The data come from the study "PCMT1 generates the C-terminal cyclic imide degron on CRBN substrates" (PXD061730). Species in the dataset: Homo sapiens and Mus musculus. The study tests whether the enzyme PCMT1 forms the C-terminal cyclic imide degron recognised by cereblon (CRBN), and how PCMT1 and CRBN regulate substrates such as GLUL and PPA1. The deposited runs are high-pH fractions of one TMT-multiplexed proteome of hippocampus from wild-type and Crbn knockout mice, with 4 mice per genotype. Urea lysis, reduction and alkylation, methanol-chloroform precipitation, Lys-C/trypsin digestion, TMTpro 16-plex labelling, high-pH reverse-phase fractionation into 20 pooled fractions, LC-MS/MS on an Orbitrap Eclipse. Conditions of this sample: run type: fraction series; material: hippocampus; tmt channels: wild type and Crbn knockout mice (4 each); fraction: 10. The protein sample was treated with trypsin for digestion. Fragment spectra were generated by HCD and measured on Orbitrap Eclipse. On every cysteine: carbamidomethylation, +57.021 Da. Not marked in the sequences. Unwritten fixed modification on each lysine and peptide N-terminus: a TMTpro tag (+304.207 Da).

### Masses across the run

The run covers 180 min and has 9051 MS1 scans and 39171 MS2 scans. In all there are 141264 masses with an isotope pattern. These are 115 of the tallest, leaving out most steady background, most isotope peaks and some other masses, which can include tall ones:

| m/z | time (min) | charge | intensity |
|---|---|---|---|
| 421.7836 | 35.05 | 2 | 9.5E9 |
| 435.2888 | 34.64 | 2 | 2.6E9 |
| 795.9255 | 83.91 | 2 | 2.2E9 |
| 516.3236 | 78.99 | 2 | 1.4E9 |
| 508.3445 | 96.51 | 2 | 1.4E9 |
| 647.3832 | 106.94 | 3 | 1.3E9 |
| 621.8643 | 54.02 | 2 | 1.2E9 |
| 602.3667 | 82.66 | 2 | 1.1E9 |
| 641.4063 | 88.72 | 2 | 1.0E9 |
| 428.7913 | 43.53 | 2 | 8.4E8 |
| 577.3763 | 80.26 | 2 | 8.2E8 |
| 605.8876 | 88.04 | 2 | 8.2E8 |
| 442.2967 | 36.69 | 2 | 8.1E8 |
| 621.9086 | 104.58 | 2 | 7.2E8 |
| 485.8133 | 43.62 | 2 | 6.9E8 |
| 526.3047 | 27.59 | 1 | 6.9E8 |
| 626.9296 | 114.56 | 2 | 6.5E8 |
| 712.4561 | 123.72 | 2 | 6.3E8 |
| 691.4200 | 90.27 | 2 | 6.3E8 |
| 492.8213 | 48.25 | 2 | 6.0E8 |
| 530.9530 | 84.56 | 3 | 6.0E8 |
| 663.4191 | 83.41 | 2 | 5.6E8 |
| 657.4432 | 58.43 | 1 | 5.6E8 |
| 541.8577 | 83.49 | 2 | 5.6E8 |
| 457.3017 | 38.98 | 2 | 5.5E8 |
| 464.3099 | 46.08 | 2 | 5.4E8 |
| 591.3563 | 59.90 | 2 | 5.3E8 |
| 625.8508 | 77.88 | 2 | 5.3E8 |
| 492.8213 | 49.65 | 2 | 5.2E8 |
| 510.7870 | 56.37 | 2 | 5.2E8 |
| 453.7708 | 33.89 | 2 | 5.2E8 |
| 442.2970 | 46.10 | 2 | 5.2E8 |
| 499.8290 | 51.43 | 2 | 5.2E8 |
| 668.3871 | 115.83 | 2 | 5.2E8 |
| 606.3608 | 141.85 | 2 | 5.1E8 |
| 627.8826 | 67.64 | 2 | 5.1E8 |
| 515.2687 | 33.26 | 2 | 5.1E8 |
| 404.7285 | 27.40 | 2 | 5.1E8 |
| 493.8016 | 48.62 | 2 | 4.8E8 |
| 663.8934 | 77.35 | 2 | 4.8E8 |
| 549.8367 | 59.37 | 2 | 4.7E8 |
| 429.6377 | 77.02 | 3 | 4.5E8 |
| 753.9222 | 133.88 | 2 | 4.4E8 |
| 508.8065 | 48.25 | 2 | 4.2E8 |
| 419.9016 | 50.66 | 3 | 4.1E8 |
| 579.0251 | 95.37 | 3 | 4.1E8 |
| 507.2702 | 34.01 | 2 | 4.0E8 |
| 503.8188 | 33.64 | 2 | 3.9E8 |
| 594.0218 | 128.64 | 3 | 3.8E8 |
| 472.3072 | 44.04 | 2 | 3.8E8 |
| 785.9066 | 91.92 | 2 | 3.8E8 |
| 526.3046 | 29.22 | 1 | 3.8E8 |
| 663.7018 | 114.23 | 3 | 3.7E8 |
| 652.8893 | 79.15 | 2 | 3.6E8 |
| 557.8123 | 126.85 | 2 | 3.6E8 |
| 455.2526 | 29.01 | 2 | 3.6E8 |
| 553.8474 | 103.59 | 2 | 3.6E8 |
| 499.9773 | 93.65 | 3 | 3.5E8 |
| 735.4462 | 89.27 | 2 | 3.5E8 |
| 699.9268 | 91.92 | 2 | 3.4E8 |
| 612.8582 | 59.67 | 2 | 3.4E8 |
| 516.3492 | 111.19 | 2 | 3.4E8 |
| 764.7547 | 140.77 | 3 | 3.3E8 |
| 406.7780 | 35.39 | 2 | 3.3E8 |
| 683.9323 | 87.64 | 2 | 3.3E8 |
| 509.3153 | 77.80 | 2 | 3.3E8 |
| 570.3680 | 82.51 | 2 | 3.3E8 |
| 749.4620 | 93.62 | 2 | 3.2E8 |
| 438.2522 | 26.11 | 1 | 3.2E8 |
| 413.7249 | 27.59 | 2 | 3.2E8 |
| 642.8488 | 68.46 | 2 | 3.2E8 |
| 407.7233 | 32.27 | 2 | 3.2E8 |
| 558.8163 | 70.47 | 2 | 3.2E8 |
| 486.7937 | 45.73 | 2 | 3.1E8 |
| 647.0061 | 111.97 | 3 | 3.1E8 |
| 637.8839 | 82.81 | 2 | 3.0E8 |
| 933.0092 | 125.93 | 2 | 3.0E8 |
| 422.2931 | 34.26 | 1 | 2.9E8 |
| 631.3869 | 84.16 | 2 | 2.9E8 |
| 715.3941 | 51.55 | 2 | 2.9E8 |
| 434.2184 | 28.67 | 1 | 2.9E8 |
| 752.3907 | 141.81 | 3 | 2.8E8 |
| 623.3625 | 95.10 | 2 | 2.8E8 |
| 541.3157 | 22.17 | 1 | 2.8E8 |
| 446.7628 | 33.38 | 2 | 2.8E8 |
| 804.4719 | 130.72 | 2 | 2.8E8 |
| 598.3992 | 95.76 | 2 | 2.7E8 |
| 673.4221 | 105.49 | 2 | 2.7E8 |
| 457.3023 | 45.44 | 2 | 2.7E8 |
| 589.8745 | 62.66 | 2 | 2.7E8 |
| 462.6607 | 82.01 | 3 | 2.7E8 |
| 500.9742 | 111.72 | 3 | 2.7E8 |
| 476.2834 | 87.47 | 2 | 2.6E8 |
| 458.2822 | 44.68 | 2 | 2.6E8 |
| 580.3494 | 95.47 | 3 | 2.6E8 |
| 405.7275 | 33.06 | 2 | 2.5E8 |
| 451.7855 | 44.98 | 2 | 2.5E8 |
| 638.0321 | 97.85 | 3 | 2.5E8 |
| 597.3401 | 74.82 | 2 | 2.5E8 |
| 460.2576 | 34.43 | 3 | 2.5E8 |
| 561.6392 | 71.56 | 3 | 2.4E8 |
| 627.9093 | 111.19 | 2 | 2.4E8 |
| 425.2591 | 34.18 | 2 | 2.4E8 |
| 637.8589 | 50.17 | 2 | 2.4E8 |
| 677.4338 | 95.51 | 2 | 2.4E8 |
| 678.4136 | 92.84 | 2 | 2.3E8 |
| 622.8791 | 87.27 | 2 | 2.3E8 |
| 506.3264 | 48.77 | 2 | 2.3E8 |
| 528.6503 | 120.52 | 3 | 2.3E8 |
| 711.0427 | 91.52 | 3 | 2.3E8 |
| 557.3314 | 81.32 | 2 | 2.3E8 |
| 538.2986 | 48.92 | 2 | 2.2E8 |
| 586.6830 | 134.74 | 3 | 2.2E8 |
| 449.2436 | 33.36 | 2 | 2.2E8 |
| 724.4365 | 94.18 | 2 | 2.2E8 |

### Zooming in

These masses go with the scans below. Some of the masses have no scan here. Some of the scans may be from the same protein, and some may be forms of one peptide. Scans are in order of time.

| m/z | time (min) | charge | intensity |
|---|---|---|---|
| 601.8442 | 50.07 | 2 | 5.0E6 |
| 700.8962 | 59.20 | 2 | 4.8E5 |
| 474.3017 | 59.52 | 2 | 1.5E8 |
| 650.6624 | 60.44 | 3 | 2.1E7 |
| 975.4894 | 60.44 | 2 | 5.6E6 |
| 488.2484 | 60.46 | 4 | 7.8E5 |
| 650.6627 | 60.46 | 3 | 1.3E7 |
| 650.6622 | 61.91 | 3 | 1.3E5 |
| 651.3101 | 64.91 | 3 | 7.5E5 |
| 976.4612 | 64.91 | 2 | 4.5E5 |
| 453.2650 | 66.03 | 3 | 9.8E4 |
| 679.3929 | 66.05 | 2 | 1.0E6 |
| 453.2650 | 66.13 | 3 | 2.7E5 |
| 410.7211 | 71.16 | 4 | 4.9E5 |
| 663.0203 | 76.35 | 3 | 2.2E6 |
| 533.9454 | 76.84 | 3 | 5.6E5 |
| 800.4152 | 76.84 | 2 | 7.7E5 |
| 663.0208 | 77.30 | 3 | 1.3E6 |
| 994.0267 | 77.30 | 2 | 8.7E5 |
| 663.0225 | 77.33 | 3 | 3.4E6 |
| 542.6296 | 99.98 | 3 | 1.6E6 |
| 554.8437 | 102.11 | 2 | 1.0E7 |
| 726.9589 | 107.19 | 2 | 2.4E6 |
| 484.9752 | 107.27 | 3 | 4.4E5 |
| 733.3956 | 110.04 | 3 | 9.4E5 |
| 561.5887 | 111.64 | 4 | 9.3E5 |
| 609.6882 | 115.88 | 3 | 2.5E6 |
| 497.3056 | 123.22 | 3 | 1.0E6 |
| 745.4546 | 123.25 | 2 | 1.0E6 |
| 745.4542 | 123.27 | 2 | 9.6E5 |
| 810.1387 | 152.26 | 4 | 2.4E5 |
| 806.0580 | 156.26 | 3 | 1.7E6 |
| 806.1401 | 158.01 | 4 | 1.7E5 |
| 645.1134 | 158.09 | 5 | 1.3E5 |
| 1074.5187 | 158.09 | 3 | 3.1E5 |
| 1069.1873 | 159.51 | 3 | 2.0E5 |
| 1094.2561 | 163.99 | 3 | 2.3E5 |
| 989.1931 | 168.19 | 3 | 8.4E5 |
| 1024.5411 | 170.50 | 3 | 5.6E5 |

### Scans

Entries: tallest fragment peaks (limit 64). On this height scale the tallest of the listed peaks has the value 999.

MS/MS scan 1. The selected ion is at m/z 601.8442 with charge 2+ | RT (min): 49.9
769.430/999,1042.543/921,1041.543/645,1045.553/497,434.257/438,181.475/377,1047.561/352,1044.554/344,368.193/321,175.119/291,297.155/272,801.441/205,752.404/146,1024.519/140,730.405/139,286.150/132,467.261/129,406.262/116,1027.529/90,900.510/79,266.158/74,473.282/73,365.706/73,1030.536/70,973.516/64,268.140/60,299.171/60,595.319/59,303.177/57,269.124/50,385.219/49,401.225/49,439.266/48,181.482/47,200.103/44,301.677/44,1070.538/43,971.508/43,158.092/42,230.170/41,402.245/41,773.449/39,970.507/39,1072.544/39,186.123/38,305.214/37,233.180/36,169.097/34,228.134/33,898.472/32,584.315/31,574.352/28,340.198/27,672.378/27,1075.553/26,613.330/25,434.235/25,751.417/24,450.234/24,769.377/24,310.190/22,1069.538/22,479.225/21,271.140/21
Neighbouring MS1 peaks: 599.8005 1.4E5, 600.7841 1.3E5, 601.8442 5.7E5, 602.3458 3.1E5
Call: EPAQAVQR
ID confidence: 99%
Competing matches: none in contention
Ion assignments: {"y1-NH3": 158.09, "y1": 175.12, "int. AQA": 271.14, "y2-NH3": 286.15, "int. PAQ": 297.16, "int. QAV": 299.17, "y2": 303.18, "tag ion": 305.21, "int. PAQA": 368.19, "y7++": 385.22, "y3": 402.25, "a1": 406.26, "b1": 434.26, "int. PAQAV": 467.26, "y4": 473.28, "a3": 574.35, "y5-NH3": 584.32, "int. PAQAVQ": 595.32, "y6": 672.38, "b4": 730.41, "y7-NH3": 752.40, "y7": 769.43, "a5": 773.45, "b5": 801.44, "b6": 900.51}

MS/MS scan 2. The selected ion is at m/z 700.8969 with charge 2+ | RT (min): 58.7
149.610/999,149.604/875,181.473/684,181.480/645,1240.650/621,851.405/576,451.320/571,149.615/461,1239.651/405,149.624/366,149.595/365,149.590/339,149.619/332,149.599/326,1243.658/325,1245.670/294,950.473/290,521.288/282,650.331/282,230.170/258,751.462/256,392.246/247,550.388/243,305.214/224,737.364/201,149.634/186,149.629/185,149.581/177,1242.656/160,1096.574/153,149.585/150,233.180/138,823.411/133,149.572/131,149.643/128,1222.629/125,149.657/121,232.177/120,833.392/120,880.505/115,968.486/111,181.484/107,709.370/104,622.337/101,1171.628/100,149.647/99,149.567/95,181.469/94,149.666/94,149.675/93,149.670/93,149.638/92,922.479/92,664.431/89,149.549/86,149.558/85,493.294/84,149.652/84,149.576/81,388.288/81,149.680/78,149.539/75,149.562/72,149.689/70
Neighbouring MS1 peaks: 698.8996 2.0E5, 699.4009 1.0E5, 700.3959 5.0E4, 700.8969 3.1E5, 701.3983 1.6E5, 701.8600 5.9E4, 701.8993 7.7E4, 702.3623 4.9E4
Call: SEESNVK
ID confidence: 99%
Competing matches: none in contention
Ion assignments: {"tag ion": 305.21, "b1": 392.25, "y1": 451.32, "a2": 493.29, "b2": 521.29, "y2": 550.39, "a3": 622.34, "b3": 650.33, "y3": 664.43, "a4": 709.37, "b4": 737.36, "y4": 751.46, "a5": 823.41, "b5-H2O": 833.39, "b5": 851.41, "y5": 880.51, "a6": 922.48, "b6": 950.47}

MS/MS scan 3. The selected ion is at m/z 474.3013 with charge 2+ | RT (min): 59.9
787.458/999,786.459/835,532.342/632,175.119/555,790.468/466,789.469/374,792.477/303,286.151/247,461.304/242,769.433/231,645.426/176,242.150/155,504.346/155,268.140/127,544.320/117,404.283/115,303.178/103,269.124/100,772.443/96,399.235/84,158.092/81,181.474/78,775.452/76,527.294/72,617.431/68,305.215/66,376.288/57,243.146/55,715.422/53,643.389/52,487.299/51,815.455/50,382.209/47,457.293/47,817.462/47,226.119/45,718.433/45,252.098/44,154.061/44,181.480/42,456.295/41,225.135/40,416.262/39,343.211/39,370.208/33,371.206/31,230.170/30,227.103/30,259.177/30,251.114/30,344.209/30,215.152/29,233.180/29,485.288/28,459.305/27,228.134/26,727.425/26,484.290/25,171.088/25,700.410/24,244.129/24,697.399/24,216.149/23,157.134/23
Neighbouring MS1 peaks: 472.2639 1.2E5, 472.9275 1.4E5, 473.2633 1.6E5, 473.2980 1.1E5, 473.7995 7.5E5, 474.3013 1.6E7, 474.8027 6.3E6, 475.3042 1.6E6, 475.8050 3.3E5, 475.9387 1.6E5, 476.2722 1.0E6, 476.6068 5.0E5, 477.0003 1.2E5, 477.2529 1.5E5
Call: VGAIAGR
ID confidence: 95%
Competing matches: none in contention
Ion assignments: {"y1-NH3": 158.09, "y1": 175.12, "int. GAI": 242.15, "y3-NH3": 286.15, "y3": 303.18, "tag ion": 305.22, "a1": 376.29, "y4-NH3": 399.24, "b1": 404.28, "y4": 416.26, "b2": 461.30, "y5": 487.30, "a3": 504.35, "y6-NH3": 527.29, "b3": 532.34, "y6": 544.32, "a4": 617.43, "b4": 645.43}

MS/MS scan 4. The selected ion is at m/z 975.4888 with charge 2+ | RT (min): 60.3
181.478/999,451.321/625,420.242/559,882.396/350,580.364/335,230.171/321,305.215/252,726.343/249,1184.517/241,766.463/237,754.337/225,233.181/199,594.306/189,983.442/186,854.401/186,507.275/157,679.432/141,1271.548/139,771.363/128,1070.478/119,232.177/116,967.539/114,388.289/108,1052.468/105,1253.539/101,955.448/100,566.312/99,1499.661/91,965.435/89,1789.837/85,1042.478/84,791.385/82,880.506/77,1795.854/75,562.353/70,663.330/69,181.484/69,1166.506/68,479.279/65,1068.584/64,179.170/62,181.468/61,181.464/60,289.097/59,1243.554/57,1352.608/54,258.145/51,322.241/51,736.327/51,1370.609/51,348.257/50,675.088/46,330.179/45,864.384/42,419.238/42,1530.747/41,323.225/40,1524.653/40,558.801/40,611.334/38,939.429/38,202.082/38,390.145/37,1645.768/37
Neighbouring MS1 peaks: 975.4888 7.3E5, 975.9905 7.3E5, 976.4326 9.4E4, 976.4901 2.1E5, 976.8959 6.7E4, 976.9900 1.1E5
Call: DSSCQTSNSVEK
ID confidence: 99%
Competing matches: none in contention
Ion assignments: {"int. SN": 202.08, "int. CQ": 289.10, "tag ion": 305.22, "int. CQT": 390.15, "b1": 420.24, "y1": 451.32, "a2": 479.28, "b2": 507.28, "y2-H2O": 562.35, "a3": 566.31, "y2": 580.36, "b3": 594.31, "y3": 679.43, "a4": 726.34, "b4-H2O": 736.33, "b4": 754.34, "y4": 766.46, "a5": 854.40, "b5-H2O": 864.38, "y5": 880.51, "b5": 882.40, "a6": 955.45, "b6-H2O": 965.44, "y6": 967.54, "b6": 983.44, "a7": 1042.48, "b7-H2O": 1052.47, "y7": 1068.58, "b7": 1070.48, "b8-H2O": 1166.51, "b8": 1184.52, "a9": 1243.55, "b9-H2O": 1253.54, "b9": 1271.55, "b10-H2O": 1352.61, "b10": 1370.61, "b11": 1499.66, "y11": 1530.75}

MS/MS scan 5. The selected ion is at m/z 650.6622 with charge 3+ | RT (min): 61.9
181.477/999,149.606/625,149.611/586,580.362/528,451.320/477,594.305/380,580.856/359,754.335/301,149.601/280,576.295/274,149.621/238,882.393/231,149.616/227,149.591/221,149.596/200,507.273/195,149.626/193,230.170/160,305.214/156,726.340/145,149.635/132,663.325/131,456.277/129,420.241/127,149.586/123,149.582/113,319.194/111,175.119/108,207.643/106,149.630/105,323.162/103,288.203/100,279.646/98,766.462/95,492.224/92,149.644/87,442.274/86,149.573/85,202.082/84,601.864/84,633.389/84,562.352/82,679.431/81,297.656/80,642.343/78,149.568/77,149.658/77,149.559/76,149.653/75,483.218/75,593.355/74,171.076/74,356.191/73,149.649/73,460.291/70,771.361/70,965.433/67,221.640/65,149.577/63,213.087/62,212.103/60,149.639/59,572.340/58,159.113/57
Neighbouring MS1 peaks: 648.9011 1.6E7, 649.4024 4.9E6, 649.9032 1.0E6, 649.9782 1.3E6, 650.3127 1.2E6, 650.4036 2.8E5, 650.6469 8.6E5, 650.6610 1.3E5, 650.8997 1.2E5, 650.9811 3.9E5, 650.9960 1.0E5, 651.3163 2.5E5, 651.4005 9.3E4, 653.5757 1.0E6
The same neutral mass as scan 4, at another charge, but 2 min later. Shared peaks include that scan's b2, b3, b4, b5, y1, y2, y3 and y4.
Call: DSSCQTSNSVEK
ID confidence: 99%
Competing matches: none in contention
Ion assignments: {"tag ion": 305.21, "b1": 420.24, "y1": 451.32, "b2": 507.27, "y2-H2O": 562.35, "b3-H2O": 576.30, "y2": 580.36, "b3": 594.31, "y3": 679.43, "a4": 726.34, "b4": 754.34, "y4": 766.46, "b5": 882.39, "b6-H2O": 965.43}

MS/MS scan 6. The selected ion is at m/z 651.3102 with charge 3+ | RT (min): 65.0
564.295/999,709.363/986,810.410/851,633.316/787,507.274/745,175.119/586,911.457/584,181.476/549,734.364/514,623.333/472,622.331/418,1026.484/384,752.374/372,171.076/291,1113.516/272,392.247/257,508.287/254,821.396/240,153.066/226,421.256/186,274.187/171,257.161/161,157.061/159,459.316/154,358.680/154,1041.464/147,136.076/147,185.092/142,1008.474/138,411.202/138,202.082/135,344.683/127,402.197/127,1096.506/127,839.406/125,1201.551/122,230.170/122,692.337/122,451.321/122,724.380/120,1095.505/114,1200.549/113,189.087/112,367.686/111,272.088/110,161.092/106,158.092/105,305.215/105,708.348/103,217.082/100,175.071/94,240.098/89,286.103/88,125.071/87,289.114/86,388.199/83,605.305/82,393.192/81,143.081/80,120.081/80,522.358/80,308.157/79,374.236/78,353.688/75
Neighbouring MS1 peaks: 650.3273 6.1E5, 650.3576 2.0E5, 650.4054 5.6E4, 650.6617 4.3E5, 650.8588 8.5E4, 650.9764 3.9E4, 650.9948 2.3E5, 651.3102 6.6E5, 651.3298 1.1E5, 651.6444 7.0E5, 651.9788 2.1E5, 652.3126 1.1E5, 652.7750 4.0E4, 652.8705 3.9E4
Call: SDGSTSSDTTSNSFVR
ID confidence: 99%
Competing matches: none in contention
Ion assignments: {"imm(F)": 120.08, "int. SS-H2O": 157.06, "y1-NH3": 158.09, "int. ST-CO": 161.09, "int. ST-H2O": 171.08, "int. SS": 175.07, "y1": 175.12, "int. ST": 189.09, "int. SN": 202.08, "int. DT": 217.08, "y2-NH3": 257.16, "y2": 274.19, "int. SNS": 289.11, "tag ion": 305.22, "b1": 392.25, "y3": 421.26, "b2": 507.27, "y4": 508.29, "b3": 564.30, "y5-NH3": 605.31, "y5": 622.33, "b4-H2O": 633.32, "y6-NH3": 692.34, "y6": 709.36, "a5": 724.38, "b5-H2O": 734.36, "b5": 752.37, "y7": 810.41, "b6-H2O": 821.40, "b6": 839.41, "y8": 911.46, "y9-H2O": 1008.47, "y9": 1026.48, "b8": 1041.46, "y10-H2O": 1095.51, "y10-H2O iso1": 1096.51, "y10": 1113.52, "y11": 1200.55, "y11 iso1": 1201.55}

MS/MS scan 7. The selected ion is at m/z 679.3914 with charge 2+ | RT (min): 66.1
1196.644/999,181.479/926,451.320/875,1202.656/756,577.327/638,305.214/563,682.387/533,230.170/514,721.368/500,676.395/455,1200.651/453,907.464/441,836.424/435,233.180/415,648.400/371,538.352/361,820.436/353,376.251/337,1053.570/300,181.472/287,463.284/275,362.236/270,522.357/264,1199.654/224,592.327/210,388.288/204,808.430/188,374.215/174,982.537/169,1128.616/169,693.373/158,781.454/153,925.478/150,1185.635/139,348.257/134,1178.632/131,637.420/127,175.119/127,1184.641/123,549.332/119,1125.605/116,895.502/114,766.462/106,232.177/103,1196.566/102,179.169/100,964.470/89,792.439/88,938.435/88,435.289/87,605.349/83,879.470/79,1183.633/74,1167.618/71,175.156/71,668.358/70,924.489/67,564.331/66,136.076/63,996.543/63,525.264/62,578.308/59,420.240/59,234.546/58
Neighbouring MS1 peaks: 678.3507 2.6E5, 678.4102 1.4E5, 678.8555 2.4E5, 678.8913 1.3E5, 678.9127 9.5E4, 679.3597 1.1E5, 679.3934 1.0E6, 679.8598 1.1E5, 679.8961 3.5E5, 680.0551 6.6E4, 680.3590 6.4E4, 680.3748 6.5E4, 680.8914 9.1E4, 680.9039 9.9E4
Call: GTNVCAK
ID confidence: 85%
Competing matches: none in contention
Ion assignments: {"tag ion": 305.21, "b1": 362.24, "a2": 435.29, "y1": 451.32, "b2": 463.28, "y2": 522.36, "a3": 549.33, "b3": 577.33, "a4": 648.40, "b4": 676.40, "y3": 682.39, "y4": 781.45, "a5": 808.43, "b5": 836.42, "a6": 879.47, "y5": 895.50, "b6": 907.46, "y6": 996.54}

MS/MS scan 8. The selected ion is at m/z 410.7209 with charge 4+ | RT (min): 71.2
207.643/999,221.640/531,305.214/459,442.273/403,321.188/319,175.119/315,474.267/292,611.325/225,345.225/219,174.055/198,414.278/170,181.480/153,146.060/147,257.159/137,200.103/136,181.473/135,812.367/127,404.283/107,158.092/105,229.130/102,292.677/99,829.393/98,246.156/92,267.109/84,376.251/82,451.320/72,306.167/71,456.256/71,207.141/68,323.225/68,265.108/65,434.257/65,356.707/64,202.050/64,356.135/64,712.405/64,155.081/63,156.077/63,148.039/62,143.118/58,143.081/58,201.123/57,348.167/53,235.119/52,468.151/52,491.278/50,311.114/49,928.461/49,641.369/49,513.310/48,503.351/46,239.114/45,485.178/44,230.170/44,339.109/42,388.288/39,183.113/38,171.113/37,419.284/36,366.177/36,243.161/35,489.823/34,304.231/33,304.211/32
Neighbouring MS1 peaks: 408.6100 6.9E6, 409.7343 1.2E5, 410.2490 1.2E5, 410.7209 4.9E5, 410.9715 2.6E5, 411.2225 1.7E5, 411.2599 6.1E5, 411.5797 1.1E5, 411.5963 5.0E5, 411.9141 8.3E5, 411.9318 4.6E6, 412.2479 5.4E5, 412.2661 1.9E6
Call: unknown

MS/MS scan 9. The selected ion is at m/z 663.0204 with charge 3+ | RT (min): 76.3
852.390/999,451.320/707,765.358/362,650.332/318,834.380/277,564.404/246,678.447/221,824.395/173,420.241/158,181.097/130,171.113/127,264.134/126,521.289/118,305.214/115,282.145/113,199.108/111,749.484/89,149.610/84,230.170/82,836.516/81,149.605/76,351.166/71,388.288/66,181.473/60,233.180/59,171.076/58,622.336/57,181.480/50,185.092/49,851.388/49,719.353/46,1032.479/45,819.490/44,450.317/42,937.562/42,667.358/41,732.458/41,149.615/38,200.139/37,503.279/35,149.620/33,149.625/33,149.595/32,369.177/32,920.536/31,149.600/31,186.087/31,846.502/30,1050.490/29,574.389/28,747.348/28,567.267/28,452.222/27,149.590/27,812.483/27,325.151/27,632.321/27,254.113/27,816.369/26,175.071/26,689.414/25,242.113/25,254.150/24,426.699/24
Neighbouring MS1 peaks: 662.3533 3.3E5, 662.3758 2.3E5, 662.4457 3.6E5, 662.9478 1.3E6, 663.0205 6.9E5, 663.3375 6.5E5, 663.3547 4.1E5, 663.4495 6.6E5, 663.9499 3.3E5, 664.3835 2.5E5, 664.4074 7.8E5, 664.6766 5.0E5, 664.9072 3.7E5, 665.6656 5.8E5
Call: DTEN(+0.98)SPTTSANLK
ID confidence: 99%
Competing matches: none in contention
Ion assignments: {"int. PT-CO": 171.11, "int. PT-H2O": 181.10, "int. SP": 185.09, "int. AN": 186.09, "int. PT": 199.11, "tag ion": 305.21, "b1": 420.24, "y1": 451.32, "b2-H2O": 503.28, "b2": 521.29, "y2": 564.40, "a3": 622.34, "b3-H2O": 632.32, "b3": 650.33, "y3": 678.45, "y4-NH3": 732.46, "b4-H2O": 747.35, "y4": 749.48, "b4": 765.36, "y5-NH3": 819.49, "a5": 824.40, "b5-H2O": 834.38, "y5": 836.52, "b5": 852.39, "y6-NH3": 920.54, "y6": 937.56, "b7-H2O": 1032.48, "b7": 1050.49}

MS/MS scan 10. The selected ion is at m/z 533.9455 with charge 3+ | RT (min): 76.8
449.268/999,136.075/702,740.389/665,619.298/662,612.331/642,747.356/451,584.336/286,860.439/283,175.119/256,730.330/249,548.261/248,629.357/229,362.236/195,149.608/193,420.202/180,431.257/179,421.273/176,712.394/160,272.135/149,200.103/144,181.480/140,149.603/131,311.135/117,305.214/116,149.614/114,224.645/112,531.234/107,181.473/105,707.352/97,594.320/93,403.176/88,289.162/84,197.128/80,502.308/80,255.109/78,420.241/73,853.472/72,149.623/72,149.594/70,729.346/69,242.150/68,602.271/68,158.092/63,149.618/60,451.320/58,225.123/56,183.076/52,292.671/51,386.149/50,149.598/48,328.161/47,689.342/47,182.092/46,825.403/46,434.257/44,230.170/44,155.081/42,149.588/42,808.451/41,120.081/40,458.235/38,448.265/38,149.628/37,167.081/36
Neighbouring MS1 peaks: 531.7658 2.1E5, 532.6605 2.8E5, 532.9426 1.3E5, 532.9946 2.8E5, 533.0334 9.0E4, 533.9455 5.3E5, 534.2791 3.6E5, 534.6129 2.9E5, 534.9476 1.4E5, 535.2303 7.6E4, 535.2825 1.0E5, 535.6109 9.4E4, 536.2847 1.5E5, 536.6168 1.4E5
Call: GSYQLQAQMNR
ID confidence: 99%
Competing matches: none in contention
Ion assignments: {"imm(Y)": 136.08, "y1-NH3": 158.09, "y1": 175.12, "int. QA": 200.10, "int. QL": 242.15, "y2-NH3": 272.14, "y2": 289.16, "tag ion": 305.21, "int. QAQ": 328.16, "b1": 362.24, "y3-NH3": 403.18, "y3": 420.20, "a2": 421.27, "b2-H2O": 431.26, "b2": 449.27, "y4-NH3": 531.23, "y4": 548.26, "a3": 584.34, "b3-H2O": 594.32, "y5-NH3": 602.27, "b3": 612.33, "y5": 619.30, "a4": 712.39, "y6-NH3": 730.33, "b4": 740.39, "y6": 747.36, "b5": 853.47, "y7": 860.44}

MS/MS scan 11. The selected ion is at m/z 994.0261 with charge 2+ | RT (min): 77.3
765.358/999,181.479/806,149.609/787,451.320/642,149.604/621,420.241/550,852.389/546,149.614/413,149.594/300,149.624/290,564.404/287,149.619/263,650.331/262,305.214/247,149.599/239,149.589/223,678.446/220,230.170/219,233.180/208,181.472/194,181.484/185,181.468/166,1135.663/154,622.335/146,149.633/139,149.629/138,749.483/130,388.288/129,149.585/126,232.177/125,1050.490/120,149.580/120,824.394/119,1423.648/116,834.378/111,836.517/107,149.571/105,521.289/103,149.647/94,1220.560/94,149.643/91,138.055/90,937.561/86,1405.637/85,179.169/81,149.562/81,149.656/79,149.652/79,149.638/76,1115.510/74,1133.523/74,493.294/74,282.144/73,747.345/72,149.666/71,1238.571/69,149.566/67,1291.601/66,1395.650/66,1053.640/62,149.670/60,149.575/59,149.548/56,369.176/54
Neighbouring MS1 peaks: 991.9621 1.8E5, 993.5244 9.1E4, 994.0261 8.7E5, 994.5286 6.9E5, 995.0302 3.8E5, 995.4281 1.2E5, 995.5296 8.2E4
Same neutral mass as scan 9, in a different charge state. Recurring here: that scan's b5, b7, y1, y2, y3, y4, y5 and y6.
Call: DTEN(+0.98)SPTTSANLK
ID confidence: 99%
Competing matches: none in contention
Ion assignments: {"tag ion": 305.21, "b1": 420.24, "y1": 451.32, "a2": 493.29, "b2": 521.29, "y2": 564.40, "a3": 622.34, "b3": 650.33, "y3": 678.45, "b4-H2O": 747.35, "y4": 749.48, "b4": 765.36, "a5": 824.39, "b5-H2O": 834.38, "y5": 836.52, "b5": 852.39, "y6": 937.56, "b7": 1050.49, "b8-H2O": 1133.52, "y8": 1135.66, "b9-H2O": 1220.56, "b9": 1238.57, "b10-H2O": 1291.60, "a11": 1395.65, "b11-H2O": 1405.64, "b11": 1423.65}

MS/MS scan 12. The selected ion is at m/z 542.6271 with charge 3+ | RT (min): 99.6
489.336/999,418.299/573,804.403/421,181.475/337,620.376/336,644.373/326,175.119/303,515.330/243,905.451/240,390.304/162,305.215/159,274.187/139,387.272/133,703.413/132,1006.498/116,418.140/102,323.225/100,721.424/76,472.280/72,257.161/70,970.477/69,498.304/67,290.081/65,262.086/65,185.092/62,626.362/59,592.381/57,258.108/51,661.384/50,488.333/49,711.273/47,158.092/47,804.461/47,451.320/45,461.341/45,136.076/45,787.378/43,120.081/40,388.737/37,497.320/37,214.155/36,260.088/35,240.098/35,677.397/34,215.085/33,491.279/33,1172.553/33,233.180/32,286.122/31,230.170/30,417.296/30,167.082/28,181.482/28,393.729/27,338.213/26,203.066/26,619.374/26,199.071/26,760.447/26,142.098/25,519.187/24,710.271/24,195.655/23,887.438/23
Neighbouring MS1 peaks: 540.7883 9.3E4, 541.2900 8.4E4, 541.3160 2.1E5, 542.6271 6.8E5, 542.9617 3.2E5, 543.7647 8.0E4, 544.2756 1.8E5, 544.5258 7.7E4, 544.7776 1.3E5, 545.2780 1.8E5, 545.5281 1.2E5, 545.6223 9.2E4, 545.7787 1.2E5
Call: IAMTTCEQIVR
ID confidence: 99%
Competing matches: none in contention
Ion assignments: {"y1-NH3": 158.09, "y1": 175.12, "int. EQ-H2O": 240.10, "y2-NH3": 257.16, "int. EQ": 258.11, "int. TC": 262.09, "y2": 274.19, "int. CE": 290.08, "tag ion": 305.22, "y3": 387.27, "a1": 390.30, "int. CEQ": 418.14, "b1": 418.30, "a2": 461.34, "b2": 489.34, "y4-H2O": 497.32, "y4-NH3": 498.30, "y4": 515.33, "int. TCEQ": 519.19, "a3": 592.38, "b3": 620.38, "y5-H2O": 626.36, "y5": 644.37, "b4-H2O": 703.41, "b4": 721.42, "y6-NH3": 787.38, "y6": 804.40, "b5-H2O": 804.46, "y7-H2O": 887.44, "y7": 905.45, "y8": 1006.50}

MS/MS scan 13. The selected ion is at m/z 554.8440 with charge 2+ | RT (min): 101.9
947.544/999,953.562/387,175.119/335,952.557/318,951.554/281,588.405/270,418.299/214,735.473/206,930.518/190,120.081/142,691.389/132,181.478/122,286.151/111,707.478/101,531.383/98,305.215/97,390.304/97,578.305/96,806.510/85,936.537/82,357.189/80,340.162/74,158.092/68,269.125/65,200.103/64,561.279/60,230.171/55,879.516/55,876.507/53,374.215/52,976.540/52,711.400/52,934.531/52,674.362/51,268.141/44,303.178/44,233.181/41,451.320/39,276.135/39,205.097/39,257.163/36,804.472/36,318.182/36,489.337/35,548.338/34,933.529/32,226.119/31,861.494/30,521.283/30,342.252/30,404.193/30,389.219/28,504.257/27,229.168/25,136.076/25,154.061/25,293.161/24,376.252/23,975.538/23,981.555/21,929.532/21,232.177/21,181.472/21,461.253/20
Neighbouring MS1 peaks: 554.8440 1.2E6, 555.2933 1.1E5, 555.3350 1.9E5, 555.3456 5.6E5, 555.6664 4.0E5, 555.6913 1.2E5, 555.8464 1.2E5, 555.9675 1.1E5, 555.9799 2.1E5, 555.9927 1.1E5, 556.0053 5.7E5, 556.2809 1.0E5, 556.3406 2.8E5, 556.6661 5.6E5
Call: LIGFAQR
ID confidence: 99%
Competing matches: none in contention
Ion assignments: {"imm(F)": 120.08, "y1-NH3": 158.09, "y1": 175.12, "int. GFA": 276.14, "y2-NH3": 286.15, "y2": 303.18, "tag ion": 305.22, "int. IGF": 318.18, "y3-NH3": 357.19, "y3": 374.22, "int. IGFA": 389.22, "a1": 390.30, "int. GFAQ": 404.19, "b1": 418.30, "y4-NH3": 504.26, "y4": 521.28, "b2": 531.38, "y5-NH3": 561.28, "y5": 578.31, "b3": 588.41, "y6-NH3": 674.36, "y6": 691.39, "a4": 707.48, "b4": 735.47, "b5": 806.51}

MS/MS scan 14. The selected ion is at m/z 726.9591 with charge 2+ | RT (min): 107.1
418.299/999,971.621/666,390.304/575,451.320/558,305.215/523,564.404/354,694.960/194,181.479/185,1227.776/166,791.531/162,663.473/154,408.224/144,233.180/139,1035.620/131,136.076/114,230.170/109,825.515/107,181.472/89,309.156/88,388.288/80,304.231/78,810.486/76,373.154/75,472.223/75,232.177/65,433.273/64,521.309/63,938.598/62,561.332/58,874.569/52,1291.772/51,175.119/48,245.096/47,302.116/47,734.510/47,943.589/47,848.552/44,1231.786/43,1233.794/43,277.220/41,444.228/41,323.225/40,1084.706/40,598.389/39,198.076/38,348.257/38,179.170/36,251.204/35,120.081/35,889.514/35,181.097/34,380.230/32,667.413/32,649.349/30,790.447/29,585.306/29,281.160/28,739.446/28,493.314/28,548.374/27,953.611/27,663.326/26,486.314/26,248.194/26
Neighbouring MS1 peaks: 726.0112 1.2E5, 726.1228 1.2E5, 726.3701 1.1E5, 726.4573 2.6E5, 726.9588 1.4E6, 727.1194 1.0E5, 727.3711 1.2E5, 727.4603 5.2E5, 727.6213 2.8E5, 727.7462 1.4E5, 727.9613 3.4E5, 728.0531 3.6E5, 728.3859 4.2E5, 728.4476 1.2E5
Call: LPM(+15.99)GAVIK
ID confidence: 99%
Competing matches: none in contention
Ion assignments: {"int. PM(+15.99)": 245.10, "int. PM(+15.99)G": 302.12, "tag ion": 305.22, "int. PM(+15.99)GA": 373.15, "a1": 390.30, "b1": 418.30, "y1": 451.32, "int. PM(+15.99)GAV": 472.22, "y2": 564.40, "int. PM(+15.99)GAVI": 585.31, "b3-CH4SO": 598.39, "y3": 663.47, "precursor-CH4SO++": 694.96, "y4": 734.51, "b5": 790.45, "y5": 791.53, "b6-CH4SO": 825.52, "y6-CH4SO": 874.57, "b6": 889.51, "b7-CH4SO": 938.60, "y7-CH4SO": 971.62, "y7": 1035.62}

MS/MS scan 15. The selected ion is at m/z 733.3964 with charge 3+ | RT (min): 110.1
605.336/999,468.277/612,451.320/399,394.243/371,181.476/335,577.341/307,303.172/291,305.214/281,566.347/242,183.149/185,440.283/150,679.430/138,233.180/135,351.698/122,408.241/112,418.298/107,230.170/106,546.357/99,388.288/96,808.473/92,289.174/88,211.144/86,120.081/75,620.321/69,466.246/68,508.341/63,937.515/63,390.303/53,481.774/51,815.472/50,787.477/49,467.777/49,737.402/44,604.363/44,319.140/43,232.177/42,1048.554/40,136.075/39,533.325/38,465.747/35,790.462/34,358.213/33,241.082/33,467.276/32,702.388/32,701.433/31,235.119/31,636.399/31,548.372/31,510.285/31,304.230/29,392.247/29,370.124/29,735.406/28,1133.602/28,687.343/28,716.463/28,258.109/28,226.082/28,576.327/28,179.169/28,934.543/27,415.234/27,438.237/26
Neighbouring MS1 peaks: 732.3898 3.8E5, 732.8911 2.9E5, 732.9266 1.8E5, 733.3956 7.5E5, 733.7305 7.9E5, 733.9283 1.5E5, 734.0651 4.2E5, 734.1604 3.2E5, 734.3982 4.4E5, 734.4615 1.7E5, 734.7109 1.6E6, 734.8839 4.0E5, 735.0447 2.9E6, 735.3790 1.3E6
Call: YHPLFGNQEELDK
ID confidence: 99%
Competing matches: none in contention
Ion assignments: {"imm(F)": 120.08, "imm(Y)": 136.08, "int. PL-CO": 183.15, "int. PL": 211.14, "int. HP": 235.12, "int. QE": 258.11, "b2++": 303.17, "tag ion": 305.21, "int. FGN": 319.14, "b3++": 351.70, "int. PLF": 358.21, "b4++": 408.24, "int. PLFG": 415.23, "a1": 440.28, "y1": 451.32, "b1": 468.28, "b5++": 481.77, "b6++": 510.29, "y2": 566.35, "a2": 577.34, "b2": 605.34, "y3": 679.43, "b9-NH3++": 687.34, "b3": 702.39, "a4": 787.48, "y4-H2O": 790.46, "y4": 808.47, "b4": 815.47, "y5": 937.52, "y6-NH3": 1048.55, "b7": 1133.60}

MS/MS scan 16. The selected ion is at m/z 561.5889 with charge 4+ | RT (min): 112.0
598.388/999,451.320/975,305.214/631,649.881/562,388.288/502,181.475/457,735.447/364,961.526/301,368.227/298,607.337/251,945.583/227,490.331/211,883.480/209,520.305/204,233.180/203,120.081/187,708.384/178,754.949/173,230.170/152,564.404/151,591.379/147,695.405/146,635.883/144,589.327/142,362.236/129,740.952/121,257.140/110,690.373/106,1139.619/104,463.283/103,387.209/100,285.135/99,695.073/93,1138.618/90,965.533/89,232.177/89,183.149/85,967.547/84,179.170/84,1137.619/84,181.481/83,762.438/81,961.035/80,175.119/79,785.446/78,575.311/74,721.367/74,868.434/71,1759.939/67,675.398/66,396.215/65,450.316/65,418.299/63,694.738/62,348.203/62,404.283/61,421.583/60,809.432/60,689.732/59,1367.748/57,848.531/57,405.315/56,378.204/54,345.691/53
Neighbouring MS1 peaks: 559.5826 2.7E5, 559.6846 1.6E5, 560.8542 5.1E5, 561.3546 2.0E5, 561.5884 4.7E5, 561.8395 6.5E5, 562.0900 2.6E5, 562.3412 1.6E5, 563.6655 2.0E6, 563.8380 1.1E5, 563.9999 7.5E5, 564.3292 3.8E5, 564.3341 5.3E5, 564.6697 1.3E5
Call: GTGSTTGKPLHFK
ID confidence: 99%
Competing matches: none in contention
Ion assignments: {"imm(F)": 120.08, "int. HF-CO": 257.14, "int. HF": 285.14, "tag ion": 305.21, "int. PLH": 348.20, "b1": 362.24, "y3++": 368.23, "y1": 451.32, "b2": 463.28, "int. GK": 490.33, "b3": 520.31, "b4-H2O": 589.33, "int. TGK": 591.38, "y2": 598.39, "b4": 607.34, "b8++": 649.88, "b5-H2O": 690.37, "b5": 708.38, "y3": 735.45, "b10++": 754.95, "b6": 809.43, "y4": 848.53, "y5": 945.58}

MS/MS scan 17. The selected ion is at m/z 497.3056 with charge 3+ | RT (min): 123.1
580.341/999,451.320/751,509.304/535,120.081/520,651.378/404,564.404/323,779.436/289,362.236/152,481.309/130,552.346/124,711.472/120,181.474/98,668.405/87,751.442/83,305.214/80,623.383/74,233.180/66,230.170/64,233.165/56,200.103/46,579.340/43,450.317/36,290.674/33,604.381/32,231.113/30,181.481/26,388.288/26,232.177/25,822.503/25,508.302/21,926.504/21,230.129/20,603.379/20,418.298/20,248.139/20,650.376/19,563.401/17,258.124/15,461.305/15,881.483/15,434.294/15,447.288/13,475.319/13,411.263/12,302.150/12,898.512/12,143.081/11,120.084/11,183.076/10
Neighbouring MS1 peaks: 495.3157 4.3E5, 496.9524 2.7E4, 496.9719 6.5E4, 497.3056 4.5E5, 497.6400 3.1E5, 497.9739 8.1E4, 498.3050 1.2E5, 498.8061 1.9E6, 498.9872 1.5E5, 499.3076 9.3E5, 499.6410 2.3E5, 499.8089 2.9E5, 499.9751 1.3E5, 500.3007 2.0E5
Call: GFAAQFIK
ID confidence: 99%
Competing matches: none in contention
Ion assignments: {"imm(F)": 120.08, "int. AA": 143.08, "int. AQ": 200.10, "tag ion": 305.21, "b1": 362.24, "y1-NH3": 434.29, "y1": 451.32, "a2": 481.31, "b2": 509.30, "a3": 552.35, "y2": 564.40, "b3": 580.34, "a4": 623.38, "b4": 651.38, "y3": 711.47, "a5": 751.44, "b5": 779.44, "y4-NH3": 822.50, "a6": 898.51, "b6": 926.50}

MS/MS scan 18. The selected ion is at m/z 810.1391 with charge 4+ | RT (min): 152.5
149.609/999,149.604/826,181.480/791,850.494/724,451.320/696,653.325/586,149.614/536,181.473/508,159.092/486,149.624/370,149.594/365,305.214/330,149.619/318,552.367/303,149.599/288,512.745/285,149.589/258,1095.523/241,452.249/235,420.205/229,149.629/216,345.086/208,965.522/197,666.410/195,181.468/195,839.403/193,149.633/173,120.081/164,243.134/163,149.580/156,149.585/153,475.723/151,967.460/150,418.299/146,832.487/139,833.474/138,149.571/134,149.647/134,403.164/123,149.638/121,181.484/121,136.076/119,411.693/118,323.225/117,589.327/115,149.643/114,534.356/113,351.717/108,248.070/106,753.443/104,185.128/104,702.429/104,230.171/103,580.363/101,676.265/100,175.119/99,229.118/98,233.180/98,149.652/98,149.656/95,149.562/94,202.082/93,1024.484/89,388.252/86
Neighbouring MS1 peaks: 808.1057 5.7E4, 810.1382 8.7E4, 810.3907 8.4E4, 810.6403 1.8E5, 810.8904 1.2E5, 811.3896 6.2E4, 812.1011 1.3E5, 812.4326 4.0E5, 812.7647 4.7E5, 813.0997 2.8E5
Call: M(+15.99)SNWQGAIDSCLEALEM(+15.99)DPSNTK
ID confidence: 99%
Competing matches: none in contention
Ion assignments: {"imm(W)": 159.09, "tag ion": 305.21, "int. CLE": 403.16, "y1": 451.32, "b1": 452.25, "y2-H2O": 534.36, "y2": 552.37, "b3-CH4SO": 589.33, "b3": 653.33, "y3": 666.41, "y4": 753.44, "y5-H2O": 832.49, "y5-NH3": 833.47, "b4": 839.40, "y5": 850.49, "y6": 965.52, "b5": 967.46, "b6": 1024.48, "b7": 1095.52}

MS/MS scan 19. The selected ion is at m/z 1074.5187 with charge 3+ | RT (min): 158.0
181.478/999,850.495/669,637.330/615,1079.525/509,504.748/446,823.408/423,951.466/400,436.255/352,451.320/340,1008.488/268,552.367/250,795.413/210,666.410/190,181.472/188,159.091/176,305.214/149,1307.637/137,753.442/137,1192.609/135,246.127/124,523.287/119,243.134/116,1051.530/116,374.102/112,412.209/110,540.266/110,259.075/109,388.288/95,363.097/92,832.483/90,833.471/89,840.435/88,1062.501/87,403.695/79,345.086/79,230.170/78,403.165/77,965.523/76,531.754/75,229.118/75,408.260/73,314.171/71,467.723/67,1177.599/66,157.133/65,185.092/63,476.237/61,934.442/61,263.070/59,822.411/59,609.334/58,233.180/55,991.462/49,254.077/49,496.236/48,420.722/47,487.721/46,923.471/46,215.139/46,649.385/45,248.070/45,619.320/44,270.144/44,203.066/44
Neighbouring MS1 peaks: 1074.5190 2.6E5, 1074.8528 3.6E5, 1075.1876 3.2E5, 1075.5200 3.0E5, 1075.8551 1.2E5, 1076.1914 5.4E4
Against scan 18, the neutral mass is about 15.99 Da lighter. Shared peaks include that scan's y1, y2, y3, y4, y5 and y6. Shifted by that mass: scan 18's b1 to 436.26, b3 to 637.33, b4 to 823.41, b5 to 951.47, b6 to 1008.49.
Call: MSNWQGAIDSCLEALEM(+15.99)DPSNTK
ID confidence: 99%
Competing matches: none in contention
Ion assignments: {"imm(W)": 159.09, "int. PS": 185.09, "int. DS": 203.07, "int. LE-CO": 215.14, "int. ID": 229.12, "int. LE": 243.13, "int. SC": 248.07, "int. M(+15.99)D": 263.07, "tag ion": 305.21, "int. LEA": 314.17, "int. DSC-H2O": 345.09, "int. DSC": 363.10, "int. CLE": 403.17, "a1": 408.26, "b1": 436.26, "y1": 451.32, "b2": 523.29, "y2": 552.37, "a3": 609.33, "b3-H2O": 619.32, "b3": 637.33, "y3-NH3": 649.39, "y3": 666.41, "y4": 753.44, "a4": 795.41, "b4": 823.41, "y5-H2O": 832.48, "y5-NH3": 833.47, "y5": 850.50, "a5": 923.47, "b5-NH3": 934.44, "b5": 951.47, "y6": 965.52, "b6-NH3": 991.46, "b6": 1008.49, "a7": 1051.53, "b7-NH3": 1062.50, "b7": 1079.53, "y8-CH4SO": 1177.60, "b8": 1192.61, "b9": 1307.64}

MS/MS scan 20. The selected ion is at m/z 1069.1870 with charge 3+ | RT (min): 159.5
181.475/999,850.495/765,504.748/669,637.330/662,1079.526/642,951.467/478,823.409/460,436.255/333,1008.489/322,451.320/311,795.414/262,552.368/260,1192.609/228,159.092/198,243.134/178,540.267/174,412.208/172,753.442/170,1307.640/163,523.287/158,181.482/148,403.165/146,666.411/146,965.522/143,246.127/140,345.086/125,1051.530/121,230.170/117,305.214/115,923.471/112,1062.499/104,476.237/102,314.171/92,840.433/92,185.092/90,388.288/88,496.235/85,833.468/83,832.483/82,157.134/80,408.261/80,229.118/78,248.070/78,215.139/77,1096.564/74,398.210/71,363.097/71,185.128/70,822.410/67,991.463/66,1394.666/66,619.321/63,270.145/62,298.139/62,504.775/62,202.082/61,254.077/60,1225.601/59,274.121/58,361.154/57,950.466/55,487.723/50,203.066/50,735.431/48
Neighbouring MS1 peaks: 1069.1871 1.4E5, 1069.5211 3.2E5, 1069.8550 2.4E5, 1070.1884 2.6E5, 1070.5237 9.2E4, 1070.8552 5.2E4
Relative to scan 19, this peptide measures about 16.00 Da lighter. Recurring here: that scan's b8, b9, y1, y2, y3, y4, y5 and y6.
Call: MSNWQGAIDSCLEALEMDPSNTK
ID confidence: 99%
Competing matches: none in contention
Ion assignments: {"int. AI-CO": 157.13, "imm(W)": 159.09, "int. PS": 185.09, "int. AI": 185.13, "int. SN": 202.08, "int. DS": 203.07, "int. LE-CO": 215.14, "int. ID": 229.12, "int. LE": 243.13, "int. CL-CO": 246.13, "int. SC": 248.07, "int. CL": 274.12, "tag ion": 305.21, "int. LEA": 314.17, "int. DSC-H2O": 345.09, "int. SCL": 361.15, "int. DSC": 363.10, "int. CLE": 403.17, "a1": 408.26, "b1": 436.26, "y1": 451.32, "b2": 523.29, "y7-NH3++": 540.27, "y2": 552.37, "b3-H2O": 619.32, "b3": 637.33, "y3": 666.41, "y4-H2O": 735.43, "y4": 753.44, "a4": 795.41, "b4": 823.41, "y5-H2O": 832.48, "y5-NH3": 833.47, "y5": 850.50, "a5": 923.47, "b5": 951.47, "y6": 965.52, "b6-NH3": 991.46, "b6": 1008.49, "a7": 1051.53, "b7-NH3": 1062.50, "b7": 1079.53, "y7": 1096.56, "b8": 1192.61, "y8": 1225.60, "b9": 1307.64, "b10": 1394.67}

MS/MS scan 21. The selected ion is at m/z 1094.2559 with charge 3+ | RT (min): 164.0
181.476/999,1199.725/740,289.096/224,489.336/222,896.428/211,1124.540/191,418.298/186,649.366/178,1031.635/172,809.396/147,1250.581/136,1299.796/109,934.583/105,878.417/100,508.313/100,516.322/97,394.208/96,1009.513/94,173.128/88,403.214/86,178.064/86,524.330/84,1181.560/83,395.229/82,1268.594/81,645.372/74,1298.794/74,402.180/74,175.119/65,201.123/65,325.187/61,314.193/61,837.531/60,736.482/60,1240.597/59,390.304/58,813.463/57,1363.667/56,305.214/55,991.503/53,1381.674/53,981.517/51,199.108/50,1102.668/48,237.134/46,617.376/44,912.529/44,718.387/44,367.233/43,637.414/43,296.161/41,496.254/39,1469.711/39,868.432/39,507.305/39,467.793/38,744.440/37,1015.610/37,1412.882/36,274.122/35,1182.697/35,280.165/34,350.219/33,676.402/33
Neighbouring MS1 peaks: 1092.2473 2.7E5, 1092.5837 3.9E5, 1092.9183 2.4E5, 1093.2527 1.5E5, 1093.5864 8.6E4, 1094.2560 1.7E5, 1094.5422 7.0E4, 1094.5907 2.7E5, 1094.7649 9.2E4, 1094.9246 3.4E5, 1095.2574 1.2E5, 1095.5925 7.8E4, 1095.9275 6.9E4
Call: LACCSLDGSISLCQLVPAPPTVLHVLR
ID confidence: 99%
Competing matches: none in contention
Ion assignments: {"int. SL-CO": 173.13, "y1": 175.12, "int. PT": 199.11, "int. SL": 201.12, "int. HV": 237.13, "int. LC": 274.12, "int. CQ": 289.10, "int. PPT": 296.16, "tag ion": 305.21, "int. VLH": 350.22, "a1": 390.30, "int. PPTV": 395.23, "int. LCQ": 402.18, "b1": 418.30, "y8++": 467.79, "b2": 489.34, "y4-NH3": 507.31, "int. PPTVL": 508.31, "y9++": 516.32, "y4": 524.33, "y5": 637.41, "int. PPTVLH": 645.37, "b3": 649.37, "y6": 736.48, "b4": 809.40, "y7": 837.53, "a5": 868.43, "b5-H2O": 878.42, "b5": 896.43, "y8": 934.58, "a6": 981.52, "b6-H2O": 991.50, "b6": 1009.51, "y9": 1031.64, "y10": 1102.67, "b7": 1124.54, "b8": 1181.56, "y11-NH3": 1182.70, "y11": 1199.73, "a9": 1240.60, "b9-H2O": 1250.58, "b9": 1268.59, "y12": 1298.79, "y12 iso1": 1299.80, "b10-H2O": 1363.67, "b10": 1381.67}

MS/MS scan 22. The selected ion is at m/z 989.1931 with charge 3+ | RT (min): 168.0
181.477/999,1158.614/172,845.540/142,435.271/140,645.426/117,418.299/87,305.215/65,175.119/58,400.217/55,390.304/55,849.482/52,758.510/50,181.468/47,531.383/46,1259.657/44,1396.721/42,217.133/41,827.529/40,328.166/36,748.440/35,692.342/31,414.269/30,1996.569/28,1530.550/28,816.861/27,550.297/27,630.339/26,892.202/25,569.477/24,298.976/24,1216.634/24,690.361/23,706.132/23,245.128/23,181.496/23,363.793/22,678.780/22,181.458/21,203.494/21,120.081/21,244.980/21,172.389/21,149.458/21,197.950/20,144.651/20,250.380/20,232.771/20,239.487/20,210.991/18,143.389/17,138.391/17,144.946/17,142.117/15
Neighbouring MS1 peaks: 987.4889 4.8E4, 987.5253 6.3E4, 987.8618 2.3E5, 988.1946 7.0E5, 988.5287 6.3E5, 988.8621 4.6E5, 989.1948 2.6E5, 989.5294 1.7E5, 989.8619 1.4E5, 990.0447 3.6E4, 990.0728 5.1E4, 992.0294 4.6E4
Call: ILNLSPFTVTDHTPM(+15.99)ETVVDIFR
ID confidence: 90%
Competing matches: none in contention
Ion assignments: {"imm(F)": 120.08, "y1": 175.12, "tag ion": 305.22, "a1": 390.30, "b1": 418.30, "y3": 435.27, "b2": 531.38, "y4": 550.30, "b3": 645.43, "y6": 748.44, "b4": 758.51, "b5-H2O": 827.53, "b5": 845.54, "y7": 849.48, "y10-CH4SO": 1158.61, "y11-CH4SO": 1259.66, "y12-CH4SO": 1396.72}

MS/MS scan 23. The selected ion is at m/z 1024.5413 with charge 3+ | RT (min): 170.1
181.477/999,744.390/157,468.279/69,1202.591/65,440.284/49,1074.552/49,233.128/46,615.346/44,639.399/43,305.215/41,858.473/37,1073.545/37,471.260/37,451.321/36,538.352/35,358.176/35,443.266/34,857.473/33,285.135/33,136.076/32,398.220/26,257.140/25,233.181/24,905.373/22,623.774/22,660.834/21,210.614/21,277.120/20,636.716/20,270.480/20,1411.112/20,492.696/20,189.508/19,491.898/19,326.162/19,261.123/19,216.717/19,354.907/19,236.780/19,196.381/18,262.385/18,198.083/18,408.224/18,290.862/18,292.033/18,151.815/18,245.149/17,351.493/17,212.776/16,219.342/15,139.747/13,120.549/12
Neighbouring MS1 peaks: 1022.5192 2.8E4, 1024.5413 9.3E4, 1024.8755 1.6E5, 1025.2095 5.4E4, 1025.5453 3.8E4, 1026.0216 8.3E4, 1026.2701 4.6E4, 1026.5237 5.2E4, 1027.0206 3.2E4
Call: unassigned

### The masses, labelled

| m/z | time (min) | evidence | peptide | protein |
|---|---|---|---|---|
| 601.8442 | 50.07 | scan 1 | EPAQAVQR | Shf |
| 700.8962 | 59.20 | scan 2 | SEESNVK | Bcas1 |
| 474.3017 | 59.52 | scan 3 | VGAIAGR | CLCN4 (or a close relative) |
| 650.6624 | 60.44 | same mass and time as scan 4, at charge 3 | DSSCQTSNSVEK | Bcas1 |
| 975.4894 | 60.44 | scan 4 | DSSCQTSNSVEK | Bcas1 |
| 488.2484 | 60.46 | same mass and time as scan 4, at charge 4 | DSSCQTSNSVEK | Bcas1 |
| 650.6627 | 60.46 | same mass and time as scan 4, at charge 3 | DSSCQTSNSVEK | Bcas1 |
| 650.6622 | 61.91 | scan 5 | DSSCQTSNSVEK | Bcas1 |
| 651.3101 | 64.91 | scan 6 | SDGSTSSDTTSNSFVR | Cacnb1 (or a close relative) |
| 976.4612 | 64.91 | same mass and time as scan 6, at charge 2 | SDGSTSSDTTSNSFVR | Cacnb1 (or a close relative) |
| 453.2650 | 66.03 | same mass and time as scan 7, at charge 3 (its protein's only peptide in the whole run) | GTNVCAK | Lrp1b (rests on one peptide) |
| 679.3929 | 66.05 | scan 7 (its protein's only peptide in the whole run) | GTNVCAK | Lrp1b (rests on one peptide) |
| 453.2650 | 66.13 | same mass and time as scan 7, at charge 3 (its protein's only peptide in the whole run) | GTNVCAK | Lrp1b (rests on one peptide) |
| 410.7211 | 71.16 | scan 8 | unknown | - |
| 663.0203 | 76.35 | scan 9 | DTEN(+0.98)SPTTSANLK | Bcas1 |
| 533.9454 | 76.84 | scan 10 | GSYQLQAQMNR | Wdr13 |
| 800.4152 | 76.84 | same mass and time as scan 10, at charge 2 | GSYQLQAQMNR | Wdr13 |
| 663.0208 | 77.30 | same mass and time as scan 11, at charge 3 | DTEN(+0.98)SPTTSANLK | Bcas1 |
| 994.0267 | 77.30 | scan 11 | DTEN(+0.98)SPTTSANLK | Bcas1 |
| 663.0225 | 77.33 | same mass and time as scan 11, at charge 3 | DTEN(+0.98)SPTTSANLK | Bcas1 |
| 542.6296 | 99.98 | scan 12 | IAMTTCEQIVR | Cnot1 |
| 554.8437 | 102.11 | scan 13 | LIGFAQR | CLCN4 |
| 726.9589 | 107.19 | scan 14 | LPM(+15.99)GAVIK | Maoa |
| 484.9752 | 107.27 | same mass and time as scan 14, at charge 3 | LPM(+15.99)GAVIK | Maoa |
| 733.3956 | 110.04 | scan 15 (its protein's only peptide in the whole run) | YHPLFGNQEELDK | Arap1 (rests on one peptide) |
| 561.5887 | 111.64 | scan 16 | GTGSTTGKPLHFK | Ppid |
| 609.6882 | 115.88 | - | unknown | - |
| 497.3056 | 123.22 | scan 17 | GFAAQFIK | Cnot1 |
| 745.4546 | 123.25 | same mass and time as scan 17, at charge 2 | GFAAQFIK | Cnot1 |
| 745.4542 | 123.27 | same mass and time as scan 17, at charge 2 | GFAAQFIK | Cnot1 |
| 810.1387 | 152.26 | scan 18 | M(+15.99)SNWQGAIDSCLEALEM(+15.99)DPSNTK | Ppid |
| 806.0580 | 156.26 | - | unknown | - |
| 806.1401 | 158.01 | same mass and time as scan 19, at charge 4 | MSNWQGAIDSCLEALEM(+15.99)DPSNTK | Ppid |
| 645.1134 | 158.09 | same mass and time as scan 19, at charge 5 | MSNWQGAIDSCLEALEM(+15.99)DPSNTK | Ppid |
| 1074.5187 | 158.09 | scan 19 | MSNWQGAIDSCLEALEM(+15.99)DPSNTK | Ppid |
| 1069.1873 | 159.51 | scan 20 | MSNWQGAIDSCLEALEMDPSNTK | Ppid |
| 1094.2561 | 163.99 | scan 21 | LACCSLDGSISLCQLVPAPPTVLHVLR | Wdr13 |
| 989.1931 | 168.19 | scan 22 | ILNLSPFTVTDHTPM(+15.99)ETVVDIFR | CLCN4 |
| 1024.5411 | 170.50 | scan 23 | unknown | - |

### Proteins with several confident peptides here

- Scans 2, 4, 5, 9 and 11: 3 peptides of Breast carcinoma-amplified sequence 1 homolog (Bcas1, Q80YN3). These scans cover residues 356-368 and 504-522 of its 633 residues.
- Scans 3, 13 and 22: 3 peptides of H(+)/Cl(-) exchange transporter 4 (CLCN4, P51793, Homo sapiens). These scans cover residues 475-481, 645-651 and 696-718 of its 760 residues. 1 of the peptides could also come from a close relative.
- Scans 10 and 21: 2 peptides of WD repeat-containing protein 13 (Wdr13, Q91V09). These scans cover residues 115-125 and 188-214 of its 485 residues.
- Scans 12 and 17: 2 peptides of CCR4-NOT transcription complex subunit 1 (Cnot1, Q6ZQ08). These scans cover residues 143-150 and 1414-1424 of its 2375 residues.
- Scans 16, 18, 19 and 20: 2 peptides of Peptidyl-prolyl cis-trans isomerase D (Ppid, Q9CR16). These scans cover residues 57-69 and 286-308 of its 370 residues.